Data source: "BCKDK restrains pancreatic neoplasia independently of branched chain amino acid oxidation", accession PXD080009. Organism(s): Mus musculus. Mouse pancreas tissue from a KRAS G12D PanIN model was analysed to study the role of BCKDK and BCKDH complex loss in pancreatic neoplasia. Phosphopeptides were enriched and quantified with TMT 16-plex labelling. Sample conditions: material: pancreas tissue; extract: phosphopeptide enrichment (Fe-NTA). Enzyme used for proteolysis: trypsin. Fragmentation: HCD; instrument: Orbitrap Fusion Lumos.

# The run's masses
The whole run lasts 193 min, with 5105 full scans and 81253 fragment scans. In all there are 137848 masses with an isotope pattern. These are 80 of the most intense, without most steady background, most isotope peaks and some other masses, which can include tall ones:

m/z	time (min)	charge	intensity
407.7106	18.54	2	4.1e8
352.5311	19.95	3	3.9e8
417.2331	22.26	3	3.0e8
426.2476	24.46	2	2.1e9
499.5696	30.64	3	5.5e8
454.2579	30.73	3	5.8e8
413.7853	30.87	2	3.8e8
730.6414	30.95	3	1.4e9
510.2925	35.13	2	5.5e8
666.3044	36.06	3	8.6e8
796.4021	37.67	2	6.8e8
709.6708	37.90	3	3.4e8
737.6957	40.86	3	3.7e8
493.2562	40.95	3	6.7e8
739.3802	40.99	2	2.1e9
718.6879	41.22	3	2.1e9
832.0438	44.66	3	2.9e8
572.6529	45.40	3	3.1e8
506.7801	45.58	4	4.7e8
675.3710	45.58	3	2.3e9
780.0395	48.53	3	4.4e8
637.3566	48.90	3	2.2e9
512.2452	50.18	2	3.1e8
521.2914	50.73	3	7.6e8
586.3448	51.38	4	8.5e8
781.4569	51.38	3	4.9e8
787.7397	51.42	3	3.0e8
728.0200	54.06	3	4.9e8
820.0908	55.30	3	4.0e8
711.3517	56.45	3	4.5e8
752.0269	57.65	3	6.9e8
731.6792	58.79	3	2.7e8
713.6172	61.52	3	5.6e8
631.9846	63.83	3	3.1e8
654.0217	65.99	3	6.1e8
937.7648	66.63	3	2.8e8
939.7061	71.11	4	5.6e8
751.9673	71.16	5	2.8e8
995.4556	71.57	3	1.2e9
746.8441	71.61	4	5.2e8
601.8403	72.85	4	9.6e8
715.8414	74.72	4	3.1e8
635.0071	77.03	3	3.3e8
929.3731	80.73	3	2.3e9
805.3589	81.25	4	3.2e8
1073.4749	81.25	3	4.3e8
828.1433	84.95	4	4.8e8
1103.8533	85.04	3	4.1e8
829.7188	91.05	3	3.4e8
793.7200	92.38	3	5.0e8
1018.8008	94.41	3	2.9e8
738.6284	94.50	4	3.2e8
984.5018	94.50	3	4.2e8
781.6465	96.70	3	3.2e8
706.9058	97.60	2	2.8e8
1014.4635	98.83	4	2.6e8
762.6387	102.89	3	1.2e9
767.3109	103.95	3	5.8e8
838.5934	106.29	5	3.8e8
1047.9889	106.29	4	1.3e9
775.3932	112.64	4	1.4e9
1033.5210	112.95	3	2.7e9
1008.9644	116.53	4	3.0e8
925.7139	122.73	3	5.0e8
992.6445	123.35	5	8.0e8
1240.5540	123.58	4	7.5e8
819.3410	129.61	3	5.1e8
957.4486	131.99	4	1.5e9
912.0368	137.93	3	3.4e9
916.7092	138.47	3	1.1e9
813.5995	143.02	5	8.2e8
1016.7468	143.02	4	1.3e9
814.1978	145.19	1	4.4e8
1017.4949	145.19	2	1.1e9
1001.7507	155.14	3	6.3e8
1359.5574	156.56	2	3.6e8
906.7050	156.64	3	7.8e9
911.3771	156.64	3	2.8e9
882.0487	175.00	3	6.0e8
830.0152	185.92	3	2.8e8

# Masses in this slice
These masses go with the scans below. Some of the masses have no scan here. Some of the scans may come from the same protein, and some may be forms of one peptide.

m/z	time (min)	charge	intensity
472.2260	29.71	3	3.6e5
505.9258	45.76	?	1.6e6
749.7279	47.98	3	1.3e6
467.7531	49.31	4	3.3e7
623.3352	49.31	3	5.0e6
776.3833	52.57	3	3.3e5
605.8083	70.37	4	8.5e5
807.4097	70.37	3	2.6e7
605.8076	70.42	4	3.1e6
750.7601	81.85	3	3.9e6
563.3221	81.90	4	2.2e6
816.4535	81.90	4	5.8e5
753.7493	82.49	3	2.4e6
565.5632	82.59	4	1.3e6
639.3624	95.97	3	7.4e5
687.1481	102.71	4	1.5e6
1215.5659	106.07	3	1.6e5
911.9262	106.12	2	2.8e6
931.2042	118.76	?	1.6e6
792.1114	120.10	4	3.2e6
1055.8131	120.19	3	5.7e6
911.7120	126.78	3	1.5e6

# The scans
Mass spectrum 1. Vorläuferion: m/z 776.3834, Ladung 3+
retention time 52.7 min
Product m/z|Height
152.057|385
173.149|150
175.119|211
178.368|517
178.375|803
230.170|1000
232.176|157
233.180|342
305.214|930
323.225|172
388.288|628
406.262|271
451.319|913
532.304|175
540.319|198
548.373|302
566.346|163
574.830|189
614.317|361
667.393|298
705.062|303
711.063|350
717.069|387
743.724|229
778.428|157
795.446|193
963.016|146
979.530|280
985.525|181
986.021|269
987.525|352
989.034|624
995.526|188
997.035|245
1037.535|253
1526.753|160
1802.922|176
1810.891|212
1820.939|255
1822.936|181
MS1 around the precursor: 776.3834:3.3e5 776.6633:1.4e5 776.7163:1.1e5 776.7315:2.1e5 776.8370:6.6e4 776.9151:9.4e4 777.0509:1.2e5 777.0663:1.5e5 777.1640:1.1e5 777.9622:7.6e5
Matches:
* (tmtpro)-TGS(ph)K(tmtpro)DS(ph)STQTDK(tmtpro) [55%]
* (tmtpro)-TGS(ph)K(tmtpro)DSS(ph)TQTDK(tmtpro) [30%]
* (tmtpro)-TGS(ph)K(tmtpro)DSST(ph)QTDK(tmtpro) [10%]
Source protein: Angiomotin-like protein 1 (Amotl1, Q9D4H4)
Identified fragments for the leading candidate: 305.214 intact tag | 451.319 y1 | 667.393 y3 | 406.262 b1 | 743.724 precursor-98(3+) | 540.319 b5-98(2+) | 795.446 y4 | 532.304 b3-98 | 566.346 y2 | 778.428 y4-17

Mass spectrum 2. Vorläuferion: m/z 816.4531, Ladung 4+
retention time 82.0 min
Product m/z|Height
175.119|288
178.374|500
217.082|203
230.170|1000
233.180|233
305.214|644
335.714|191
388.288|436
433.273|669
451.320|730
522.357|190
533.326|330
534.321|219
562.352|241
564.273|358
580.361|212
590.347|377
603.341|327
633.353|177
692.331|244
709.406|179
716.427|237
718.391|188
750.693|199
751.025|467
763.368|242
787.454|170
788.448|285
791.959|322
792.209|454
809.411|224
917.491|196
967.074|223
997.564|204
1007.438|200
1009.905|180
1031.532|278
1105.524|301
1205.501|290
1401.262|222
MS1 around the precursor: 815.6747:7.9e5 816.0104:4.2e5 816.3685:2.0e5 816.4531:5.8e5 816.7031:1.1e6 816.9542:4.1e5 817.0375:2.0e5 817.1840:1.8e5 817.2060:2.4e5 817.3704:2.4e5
Matches:
* (tmtpro)-QTS(ph)LTSSQLTEEK(tmtpro)K(tmtpro)EEK(tmtpro) [80%]
* (tmtpro)-QTSLTS(ph)SQLTEEK(tmtpro)K(tmtpro)EEK(tmtpro) [10%]
Source protein: Angiomotin-like protein 1 (Amotl1, Q9D4H4)
Identified fragments for the leading candidate: 451.320 y1 | 433.273 b1 | 305.214 intact tag | 792.209 precursor-98(4+) isotope | 603.341 b3-98 | 791.959 precursor-98(4+) | 562.352 y2-18 | 716.427 b4-98 | 967.074 y8(2+) | 534.321 b2 | 580.361 y2 | 709.406 y3

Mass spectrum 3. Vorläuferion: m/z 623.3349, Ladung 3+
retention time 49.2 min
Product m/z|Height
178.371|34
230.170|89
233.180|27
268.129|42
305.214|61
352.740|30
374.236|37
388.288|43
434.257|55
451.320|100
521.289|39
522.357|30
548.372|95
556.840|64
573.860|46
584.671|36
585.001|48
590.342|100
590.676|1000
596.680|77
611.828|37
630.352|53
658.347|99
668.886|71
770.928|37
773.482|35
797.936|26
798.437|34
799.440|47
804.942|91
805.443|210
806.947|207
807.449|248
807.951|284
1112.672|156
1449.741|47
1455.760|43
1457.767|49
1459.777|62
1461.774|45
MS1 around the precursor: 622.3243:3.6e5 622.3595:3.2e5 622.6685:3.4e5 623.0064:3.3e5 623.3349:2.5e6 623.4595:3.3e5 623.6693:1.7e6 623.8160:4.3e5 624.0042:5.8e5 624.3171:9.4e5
Matches:
* (tmtpro)-ESHPS(ph)LERPK(tmtpro) [99%]
Source protein: Glutamate-rich protein 5 (Erich5, Q8K0S2)
Identified fragments: 590.676 precursor-98(3+) | 1112.672 y7-98 | 451.320 y1 | 658.347 b3 | 548.372 y2 | 668.886 y9-98(2+) | 556.840 y7-98(2+) | 305.214 intact tag | 434.257 b1 | 630.352 a3 | 521.289 b2 | 611.828 b8-98(2+) | 352.740 y3(2+)

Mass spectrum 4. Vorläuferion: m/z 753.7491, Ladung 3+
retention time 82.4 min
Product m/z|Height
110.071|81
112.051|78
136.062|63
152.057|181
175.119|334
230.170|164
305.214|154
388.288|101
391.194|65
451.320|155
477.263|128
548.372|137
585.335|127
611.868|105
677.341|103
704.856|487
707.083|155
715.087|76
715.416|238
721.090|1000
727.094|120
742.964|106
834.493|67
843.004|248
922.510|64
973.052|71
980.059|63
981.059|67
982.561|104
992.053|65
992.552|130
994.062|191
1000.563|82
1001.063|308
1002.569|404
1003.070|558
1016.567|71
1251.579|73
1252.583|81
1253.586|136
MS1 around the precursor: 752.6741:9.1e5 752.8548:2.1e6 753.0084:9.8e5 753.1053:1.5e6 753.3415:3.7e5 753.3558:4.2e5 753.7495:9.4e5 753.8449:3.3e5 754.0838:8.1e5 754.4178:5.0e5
Matches:
* (tmtpro)-GDAEIK(tmtpro)PLRLS(ph)SER [85%]
Source protein: Glutamate-rich protein 5 (Erich5, Q8K0S2)
Identified fragments: 721.090 precursor-98(3+) | 175.119 y1 | 305.214 intact tag | 477.263 b2 | 742.964 y10-98(2+) | 611.868 b6(2+) | 677.341 b4 | 391.194 y3

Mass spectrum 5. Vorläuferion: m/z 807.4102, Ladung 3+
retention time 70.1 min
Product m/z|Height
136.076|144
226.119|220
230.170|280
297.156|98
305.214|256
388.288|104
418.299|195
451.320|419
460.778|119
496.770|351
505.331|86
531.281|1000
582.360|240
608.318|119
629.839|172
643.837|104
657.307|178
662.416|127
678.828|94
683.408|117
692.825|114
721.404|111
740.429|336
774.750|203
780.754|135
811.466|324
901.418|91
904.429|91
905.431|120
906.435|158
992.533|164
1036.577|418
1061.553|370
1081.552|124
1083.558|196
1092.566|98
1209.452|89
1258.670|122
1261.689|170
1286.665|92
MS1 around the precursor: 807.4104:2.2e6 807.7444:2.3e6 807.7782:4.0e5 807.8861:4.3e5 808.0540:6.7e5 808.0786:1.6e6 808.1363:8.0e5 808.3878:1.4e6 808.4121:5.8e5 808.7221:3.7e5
Matches:
* (tmtpro)-LSSERDS(ph)PGAPQAGTMK(tmtpro) [99%]
Source protein: Glutamate-rich protein 5 (Erich5, Q8K0S2)
Identified fragments: 531.281 b7-98(2+) | 451.320 y1 | 1036.577 y7 | 1061.553 b7-98 | 496.770 b6(2+) | 740.429 y4 | 811.466 y5 | 305.214 intact tag | 582.360 y2 | 226.119 int(PQ) | 774.750 precursor-98(3+) | 418.299 b1 | 657.307 b9(2+) | 1261.689 y10 | 992.533 b6 | 608.318 b9-98(2+) | 683.408 y3 | 692.825 b10(2+) | 721.404 b4 | 643.837 b10-98(2+) | 297.156 int(APQ) | 1286.665 b10-98 | 505.331 b2

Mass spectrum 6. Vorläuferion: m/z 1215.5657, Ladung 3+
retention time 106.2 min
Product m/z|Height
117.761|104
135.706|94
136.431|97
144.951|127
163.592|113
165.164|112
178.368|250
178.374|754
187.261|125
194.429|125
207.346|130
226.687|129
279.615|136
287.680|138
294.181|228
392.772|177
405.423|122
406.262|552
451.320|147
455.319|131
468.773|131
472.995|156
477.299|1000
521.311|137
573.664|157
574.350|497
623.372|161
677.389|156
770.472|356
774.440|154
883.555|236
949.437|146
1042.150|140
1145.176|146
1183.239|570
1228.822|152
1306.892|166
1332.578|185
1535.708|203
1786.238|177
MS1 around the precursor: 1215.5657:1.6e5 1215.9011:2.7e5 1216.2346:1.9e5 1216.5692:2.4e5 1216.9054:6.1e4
Matches:
* (tmtpro)-TAPPVLPTGYDSEEEEESRPMS(ph)YDEK(tmtpro) [20%]
* (tmtpro)-TAPPVLPT(ph)GYDSEEEEESRPMSYDEK(tmtpro) [15%]
* (tmtpro)-TAPPVLPTGYDS(ph)EEEEESRPMSYDEK(tmtpro) [10%]
* (tmtpro)-TAPPVLPTGYDSEEEEES(ph)RPMSYDEK(tmtpro) [10%]
Source protein: Bromodomain-containing protein 2 (Brd2, Q7JJ13), if the peptide is right
Identified fragments for the leading candidate: 477.299 b2 | 406.262 b1 | 574.350 b3 | 770.472 b5 | 883.555 b6 | 294.181 int(PPV) | 1535.708 y24-98(2+) | 1332.578 y20-98(2+) | 451.320 y1

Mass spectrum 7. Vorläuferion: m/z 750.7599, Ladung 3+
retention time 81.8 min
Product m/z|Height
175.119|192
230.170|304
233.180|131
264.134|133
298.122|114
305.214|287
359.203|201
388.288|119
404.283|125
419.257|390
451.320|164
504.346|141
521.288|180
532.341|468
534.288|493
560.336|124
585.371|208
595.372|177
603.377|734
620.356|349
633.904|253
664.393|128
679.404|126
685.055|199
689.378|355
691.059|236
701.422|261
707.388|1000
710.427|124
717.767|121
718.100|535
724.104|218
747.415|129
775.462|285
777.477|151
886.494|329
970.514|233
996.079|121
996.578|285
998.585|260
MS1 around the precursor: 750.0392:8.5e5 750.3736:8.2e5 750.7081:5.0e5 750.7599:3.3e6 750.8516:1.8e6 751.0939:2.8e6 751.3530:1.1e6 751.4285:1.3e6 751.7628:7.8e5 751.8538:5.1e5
Matches:
* (tmtpro)-NLAPADGK(tmtpro)LS(ph)GSK(tmtpro) [95%]
Source protein: EH domain-containing protein 2 (Ehd2, Q8BH64)
Identified fragments: 603.377 b3 | 718.100 precursor-98(3+) | 532.341 b2 | 419.257 b1 | 886.494 b6 | 305.214 intact tag | 775.462 y10-98(2+) | 633.904 y7-98(2+) | 585.371 b3-18 | 595.372 y3 | 451.320 y1 | 777.477 y5-98 | 504.346 a2 | 664.393 y4-98 | 679.404 b8-18(2+)

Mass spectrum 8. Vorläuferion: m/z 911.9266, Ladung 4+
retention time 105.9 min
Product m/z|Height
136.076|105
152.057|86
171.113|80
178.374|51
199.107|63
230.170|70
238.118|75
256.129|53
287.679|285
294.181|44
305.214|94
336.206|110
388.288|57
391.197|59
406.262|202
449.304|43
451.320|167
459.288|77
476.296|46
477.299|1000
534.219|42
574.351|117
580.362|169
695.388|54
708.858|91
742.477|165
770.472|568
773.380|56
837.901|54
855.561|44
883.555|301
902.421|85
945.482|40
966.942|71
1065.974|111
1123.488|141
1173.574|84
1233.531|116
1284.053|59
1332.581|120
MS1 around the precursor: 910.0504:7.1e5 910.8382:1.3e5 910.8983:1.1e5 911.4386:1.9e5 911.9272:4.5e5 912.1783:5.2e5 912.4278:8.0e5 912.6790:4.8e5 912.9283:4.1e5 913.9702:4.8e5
Matches:
* (tmtpro)-TAPPVLPTGYDS(ph)EEEEESRPMSYDEK(tmtpro) [98%]
Source protein: Bromodomain-containing protein 2 (Brd2, Q7JJ13)
Identified fragments: 477.299 b2 | 770.472 b5 | 883.555 b6 | 406.262 b1 | 580.362 y2 | 451.320 y1 | 742.477 a5 | 1123.488 y16-98(2+) | 1332.581 y20-98(2+) | 574.351 b3 | 1233.531 y18-98(2+) | 1065.974 y15-98(2+) | 136.076 imm(Y) | 305.214 intact tag | 708.858 y9(2+) | 902.421 y12(2+) | 1173.574 y7 | 171.113 int(PT-28) | 459.288 b2-18 | 238.118 int(PTG-18) | 966.942 y13(2+) | 199.107 int(PT) | 1284.053 y19-98(2+) | 773.380 y10(2+) | 695.388 y3 | 837.901 y11(2+) | 256.129 int(PTG) | 855.561 a6 | 294.181 int(PPV) | 449.304 a2 | 534.219 int(PTGYD) | 945.482 y5

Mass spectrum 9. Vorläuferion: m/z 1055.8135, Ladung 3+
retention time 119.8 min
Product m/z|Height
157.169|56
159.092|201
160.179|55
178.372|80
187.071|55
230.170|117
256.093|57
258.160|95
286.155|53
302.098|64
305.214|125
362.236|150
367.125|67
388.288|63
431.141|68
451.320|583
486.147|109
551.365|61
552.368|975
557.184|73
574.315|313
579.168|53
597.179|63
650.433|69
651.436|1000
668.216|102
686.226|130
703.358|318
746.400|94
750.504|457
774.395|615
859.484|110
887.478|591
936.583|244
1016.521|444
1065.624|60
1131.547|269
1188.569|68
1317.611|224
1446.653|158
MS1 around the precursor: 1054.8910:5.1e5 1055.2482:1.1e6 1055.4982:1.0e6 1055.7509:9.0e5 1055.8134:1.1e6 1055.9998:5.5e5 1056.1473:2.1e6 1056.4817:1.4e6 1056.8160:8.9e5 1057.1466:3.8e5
Matches:
* (tmtpro)-GPDEAIEDGEEGS(ph)EDDAEWVVTK(tmtpro) [99%]
Source protein: EH domain-containing protein 2 (Ehd2, Q8BH64)
Identified fragments: 651.436 y3 | 552.368 y2 | 774.395 b5 | 887.478 b6 | 451.320 y1 | 750.504 y4 | 1016.521 b7 | 703.358 b4 | 574.315 b3 | 1131.547 b8 | 936.583 y5 | 1317.611 b10 | 159.092 imm(W) | 1446.653 b11 | 362.236 b1 | 305.214 intact tag | 859.484 a6 | 258.160 int(WV-28) | 746.400 a5 | 1188.569 b9 | 431.141 int(EDGE) | 302.098 int(EDG) | 1065.624 y6 | 187.071 int(GE) | 286.155 int(WV)

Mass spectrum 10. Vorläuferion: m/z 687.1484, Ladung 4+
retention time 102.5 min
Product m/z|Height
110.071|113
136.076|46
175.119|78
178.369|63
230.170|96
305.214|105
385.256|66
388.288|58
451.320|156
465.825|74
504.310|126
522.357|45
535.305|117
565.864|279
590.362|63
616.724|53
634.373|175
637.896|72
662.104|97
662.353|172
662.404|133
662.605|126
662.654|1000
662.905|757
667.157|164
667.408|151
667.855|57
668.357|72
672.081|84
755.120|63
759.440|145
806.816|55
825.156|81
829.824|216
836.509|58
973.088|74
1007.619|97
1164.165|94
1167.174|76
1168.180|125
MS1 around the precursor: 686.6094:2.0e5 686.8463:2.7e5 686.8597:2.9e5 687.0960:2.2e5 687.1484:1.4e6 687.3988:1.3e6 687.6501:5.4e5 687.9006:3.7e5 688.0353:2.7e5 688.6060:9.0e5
Matches:
* (tmtpro)-TEVPS(ph)LK(tmtpro)GDAEIK(tmtpro)PLR [90%]
Source protein: Glutamate-rich protein 5 (Erich5, Q8K0S2)
Identified fragments: 662.654 precursor-98(4+) | 662.905 precursor-98(4+) isotope | 565.864 y7(2+) | 634.373 b3 | 759.440 b9-98(2+) | 535.305 b2 | 305.214 intact tag | 1007.619 y13-98(2+) | 175.119 y1 | 465.825 y5(2+) | 385.256 y3 | 616.724 y11(3+)

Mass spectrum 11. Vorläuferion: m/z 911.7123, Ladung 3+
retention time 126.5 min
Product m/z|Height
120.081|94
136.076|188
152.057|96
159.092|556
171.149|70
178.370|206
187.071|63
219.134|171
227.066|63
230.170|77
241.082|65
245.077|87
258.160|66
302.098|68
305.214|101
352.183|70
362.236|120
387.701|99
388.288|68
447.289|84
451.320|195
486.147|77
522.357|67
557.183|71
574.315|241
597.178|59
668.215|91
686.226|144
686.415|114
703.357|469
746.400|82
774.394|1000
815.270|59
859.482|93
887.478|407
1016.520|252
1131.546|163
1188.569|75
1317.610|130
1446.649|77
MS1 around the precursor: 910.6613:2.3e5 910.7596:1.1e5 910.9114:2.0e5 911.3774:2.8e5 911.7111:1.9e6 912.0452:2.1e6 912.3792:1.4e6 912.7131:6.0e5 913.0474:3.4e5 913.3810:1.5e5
Compared with scan 9, the neutral mass is about 432.30 Da lighter. The peaks in common include scan 9's b4, b5, b6, b7, b8, b9, b10 and b11. Moved by the same mass: scan 9's y3 to 219.134 (y2 here).
Matches:
* (tmtpro)-GPDEAIEDGEEGS(ph)EDDAEWVVT [99%]
Source protein: EH domain-containing protein 2 (Ehd2, Q8BH64)
Identified fragments: 774.394 b5 | 159.092 imm(W) | 703.357 b4 | 887.478 b6 | 1016.520 b7 | 574.315 b3 | 219.134 y2 | 1131.546 b8 | 1317.610 b10 | 362.236 b1 | 305.214 intact tag | 859.482 a6 | 245.077 int(DE) | 746.400 a5 | 1446.649 b11 | 1188.569 b9 | 302.098 int(EDG) | 227.066 int(DE-18) | 187.071 int(GE)

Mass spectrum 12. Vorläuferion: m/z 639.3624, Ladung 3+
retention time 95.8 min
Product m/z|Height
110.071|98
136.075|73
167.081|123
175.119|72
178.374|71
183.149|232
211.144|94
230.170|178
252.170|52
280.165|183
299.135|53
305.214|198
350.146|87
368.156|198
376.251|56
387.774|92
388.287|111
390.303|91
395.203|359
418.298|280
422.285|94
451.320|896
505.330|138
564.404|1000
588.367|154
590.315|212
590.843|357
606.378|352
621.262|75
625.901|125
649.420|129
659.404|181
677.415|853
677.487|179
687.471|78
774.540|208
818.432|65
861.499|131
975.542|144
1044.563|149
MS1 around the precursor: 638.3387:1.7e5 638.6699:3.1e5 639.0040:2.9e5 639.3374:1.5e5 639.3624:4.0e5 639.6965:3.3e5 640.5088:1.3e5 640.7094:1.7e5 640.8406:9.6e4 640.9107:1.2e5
Matches:
* (tmtpro)-LSTAPSNS(ph)PILK(tmtpro) [99%]
Source protein: Angiomotin-like protein 1 (Amotl1, Q9D4H4)
Identified fragments: 564.404 y2 | 451.320 y1 | 677.415 b4 | 606.378 b3 | 418.298 b1 | 183.149 int(PI-28) | 774.540 y4 | 305.214 intact tag | 659.404 b4-18 | 677.487 y3 | 588.367 b3-18 | 1044.563 b8-98 | 975.542 b7 | 505.330 b2 | 861.499 b6 | 649.420 a4 | 211.144 int(PI) | 422.285 y5-98(2+) | 387.774 y4(2+) | 390.303 a1 | 299.135 int(PSN)

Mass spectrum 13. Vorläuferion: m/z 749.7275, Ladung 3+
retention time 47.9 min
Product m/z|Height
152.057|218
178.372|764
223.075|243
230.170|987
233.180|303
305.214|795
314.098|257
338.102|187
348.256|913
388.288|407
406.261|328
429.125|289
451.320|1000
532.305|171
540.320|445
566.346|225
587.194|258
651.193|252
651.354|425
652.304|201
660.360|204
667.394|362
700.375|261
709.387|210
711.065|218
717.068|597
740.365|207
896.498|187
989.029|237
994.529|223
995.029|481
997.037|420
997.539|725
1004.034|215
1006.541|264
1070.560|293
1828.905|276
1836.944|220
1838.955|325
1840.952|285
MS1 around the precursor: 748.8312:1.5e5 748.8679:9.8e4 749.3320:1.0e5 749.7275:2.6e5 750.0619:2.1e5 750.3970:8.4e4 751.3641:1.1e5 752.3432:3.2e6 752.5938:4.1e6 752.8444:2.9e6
Matches:
* (tmtpro)-TGS(ph)K(tmtpro)DSSTQTDK(tmtpro) [98%]
Source protein: Angiomotin-like protein 1 (Amotl1, Q9D4H4)
Identified fragments: 451.320 y1 | 305.214 intact tag | 717.068 precursor-98(3+) | 540.320 b5-98(2+) | 667.394 y3 | 406.261 b1 | 1070.560 y7 | 566.346 y2 | 896.498 y5 | 532.305 b3-98

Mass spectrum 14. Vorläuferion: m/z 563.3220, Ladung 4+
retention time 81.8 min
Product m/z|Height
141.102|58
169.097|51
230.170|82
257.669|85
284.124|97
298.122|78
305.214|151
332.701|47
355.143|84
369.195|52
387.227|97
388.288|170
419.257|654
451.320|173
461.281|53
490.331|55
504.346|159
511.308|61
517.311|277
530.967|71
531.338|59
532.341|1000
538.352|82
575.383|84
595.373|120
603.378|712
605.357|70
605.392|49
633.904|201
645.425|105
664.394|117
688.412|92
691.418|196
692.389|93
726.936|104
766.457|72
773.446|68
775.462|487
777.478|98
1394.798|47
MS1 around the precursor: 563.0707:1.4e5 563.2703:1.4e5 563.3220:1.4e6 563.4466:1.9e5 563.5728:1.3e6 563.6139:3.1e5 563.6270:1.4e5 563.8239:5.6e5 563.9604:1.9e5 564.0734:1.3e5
Same neutral mass as scan 7, at another charge and at about the same time. The peaks in common include that scan's b1, b2, b3, y1 and y3.
Matches:
* (tmtpro)-NLAPADGK(tmtpro)LS(ph)GSK(tmtpro) [99%]
Source protein: EH domain-containing protein 2 (Ehd2, Q8BH64)
Identified fragments: 532.341 b2 | 603.378 b3 | 419.257 b1 | 775.462 y10-98(2+) | 633.904 y7-98(2+) | 691.418 y8-98(2+) | 451.320 y1 | 504.346 a2 | 305.214 intact tag | 595.373 y3 | 664.394 y4-98 | 726.936 y9-98(2+) | 777.478 y5-98 | 284.124 int(PAD) | 688.412 b8(2+) | 575.383 a3 | 538.352 y2 | 605.357 int(DGK(tmtpro)) | 773.446 int(PADGK(tmtpro)) | 141.102 int(AP-28) | 490.331 int(GK(tmtpro)) | 169.097 int(AP) | 605.392 y6-98(2+) | 332.701 y4-98(2+)

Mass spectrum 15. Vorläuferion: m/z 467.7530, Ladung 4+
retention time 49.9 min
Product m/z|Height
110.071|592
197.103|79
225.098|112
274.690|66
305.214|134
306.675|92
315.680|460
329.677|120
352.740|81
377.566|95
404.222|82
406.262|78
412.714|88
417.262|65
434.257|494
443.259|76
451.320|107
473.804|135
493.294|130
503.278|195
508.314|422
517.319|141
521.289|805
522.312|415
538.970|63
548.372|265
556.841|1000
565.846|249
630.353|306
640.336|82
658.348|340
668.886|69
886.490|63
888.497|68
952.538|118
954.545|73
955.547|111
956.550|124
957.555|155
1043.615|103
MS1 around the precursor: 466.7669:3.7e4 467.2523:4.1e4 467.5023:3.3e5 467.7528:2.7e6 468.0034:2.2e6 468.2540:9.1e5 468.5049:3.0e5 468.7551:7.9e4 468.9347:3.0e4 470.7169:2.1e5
Same neutral mass as scan 3, in a different charge state. Shared peaks include scan 3's b1, b2, b3, y1, y2 and y3(2+).
Matches:
* (tmtpro)-ESHPS(ph)LERPK(tmtpro) [99%]
Source protein: Glutamate-rich protein 5 (Erich5, Q8K0S2)
Identified fragments: 556.841 y7-98(2+) | 521.289 b2 | 110.071 imm(H) | 434.257 b1 | 508.314 y6-98(2+) | 658.348 b3 | 630.353 a3 | 548.372 y2 | 503.278 b2-18 | 473.804 y5(2+) | 305.214 intact tag | 493.294 a2 | 329.677 b3(2+) | 225.098 int(SH) | 451.320 y1 | 412.714 b5-98(2+) | 640.336 b3-18 | 404.222 y7(3+) | 352.740 y3(2+) | 197.103 int(SH-28) | 406.262 a1 | 443.259 precursor-98(4+) | 668.886 y9-98(2+) | 274.690 y2(2+) | 417.262 y4(2+)

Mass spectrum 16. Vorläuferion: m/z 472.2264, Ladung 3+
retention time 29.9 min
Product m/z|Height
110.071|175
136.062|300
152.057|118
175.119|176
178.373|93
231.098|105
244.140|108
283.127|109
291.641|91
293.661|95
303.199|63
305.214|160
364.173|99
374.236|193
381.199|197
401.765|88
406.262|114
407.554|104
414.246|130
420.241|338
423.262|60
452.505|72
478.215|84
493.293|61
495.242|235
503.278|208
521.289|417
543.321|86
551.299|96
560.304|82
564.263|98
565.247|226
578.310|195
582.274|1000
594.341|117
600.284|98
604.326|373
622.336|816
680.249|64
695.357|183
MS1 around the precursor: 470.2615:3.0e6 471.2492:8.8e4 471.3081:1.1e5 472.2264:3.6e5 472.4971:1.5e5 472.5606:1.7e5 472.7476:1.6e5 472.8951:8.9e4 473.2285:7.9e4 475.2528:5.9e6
Matches:
* (tmtpro)-DTTISNHS(ph)R [99%]
Source protein: Angiomotin-like protein 1 (Amotl1, Q9D4H4)
Identified fragments: 582.274 y5-98 | 622.336 b3 | 521.289 b2 | 604.326 b3-18 | 420.241 b1 | 495.242 y4-98 | 503.278 b2-18 | 381.199 y3-98 | 695.357 y6-98 | 175.119 y1 | 110.071 imm(H) | 305.214 intact tag | 594.341 a3 | 244.140 y2-98 | 291.641 y5-98(2+) | 680.249 y5 | 493.293 a2

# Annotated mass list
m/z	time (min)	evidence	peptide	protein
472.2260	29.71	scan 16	(tmtpro)-DTTISNHS(ph)R	Amotl1
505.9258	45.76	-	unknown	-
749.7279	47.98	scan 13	(tmtpro)-TGS(ph)K(tmtpro)DSSTQTDK(tmtpro)	Amotl1
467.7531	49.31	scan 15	(tmtpro)-ESHPS(ph)LERPK(tmtpro)	Erich5
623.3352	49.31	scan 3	(tmtpro)-ESHPS(ph)LERPK(tmtpro)	Erich5
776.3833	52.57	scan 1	(tmtpro)-TGS(ph)K(tmtpro)DS(ph)STQTDK(tmtpro) (site uncertain)	Amotl1
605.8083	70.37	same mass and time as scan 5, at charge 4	(tmtpro)-LSSERDS(ph)PGAPQAGTMK(tmtpro)	Erich5
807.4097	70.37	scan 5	(tmtpro)-LSSERDS(ph)PGAPQAGTMK(tmtpro)	Erich5
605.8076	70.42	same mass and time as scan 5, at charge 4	(tmtpro)-LSSERDS(ph)PGAPQAGTMK(tmtpro)	Erich5
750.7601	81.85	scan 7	(tmtpro)-NLAPADGK(tmtpro)LS(ph)GSK(tmtpro)	Ehd2
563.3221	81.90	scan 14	(tmtpro)-NLAPADGK(tmtpro)LS(ph)GSK(tmtpro)	Ehd2
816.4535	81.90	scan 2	(tmtpro)-QTS(ph)LTSSQLTEEK(tmtpro)K(tmtpro)EEK(tmtpro) (site uncertain)	Amotl1
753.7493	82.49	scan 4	(tmtpro)-GDAEIK(tmtpro)PLRLS(ph)SER	Erich5
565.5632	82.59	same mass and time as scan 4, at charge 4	(tmtpro)-GDAEIK(tmtpro)PLRLS(ph)SER	Erich5
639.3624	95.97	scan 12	(tmtpro)-LSTAPSNS(ph)PILK(tmtpro)	Amotl1
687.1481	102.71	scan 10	(tmtpro)-TEVPS(ph)LK(tmtpro)GDAEIK(tmtpro)PLR	Erich5
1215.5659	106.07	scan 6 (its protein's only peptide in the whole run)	(tmtpro)-TAPPVLPTGYDSEEEEESRPMS(ph)YDEK(tmtpro) (only a guess)	Brd2, if the peptide is right (rests on one peptide)
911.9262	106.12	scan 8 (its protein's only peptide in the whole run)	(tmtpro)-TAPPVLPTGYDS(ph)EEEEESRPMSYDEK(tmtpro)	Brd2 (rests on one peptide)
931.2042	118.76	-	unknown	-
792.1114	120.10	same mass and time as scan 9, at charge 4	(tmtpro)-GPDEAIEDGEEGS(ph)EDDAEWVVTK(tmtpro)	Ehd2
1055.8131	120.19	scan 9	(tmtpro)-GPDEAIEDGEEGS(ph)EDDAEWVVTK(tmtpro)	Ehd2
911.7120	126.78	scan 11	(tmtpro)-GPDEAIEDGEEGS(ph)EDDAEWVVT	Ehd2

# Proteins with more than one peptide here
- Scans 1, 2, 12, 13 and 16: 4 peptides of Angiomotin-like protein 1 (Amotl1, Q9D4H4). These scans cover residues 724-732, 818-834, 882-893 and 911-922 of its 968 residues.
- Scans 3, 4, 5, 10 and 15: 4 peptides of Glutamate-rich protein 5 (Erich5, Q8K0S2). These scans cover residues 58-67 and 139-171 of its 362 residues.
- Scans 7, 9, 11 and 14: 3 peptides of EH domain-containing protein 2 (Ehd2, Q8BH64). These scans cover residues 426-448 and 459-471 of its 543 residues.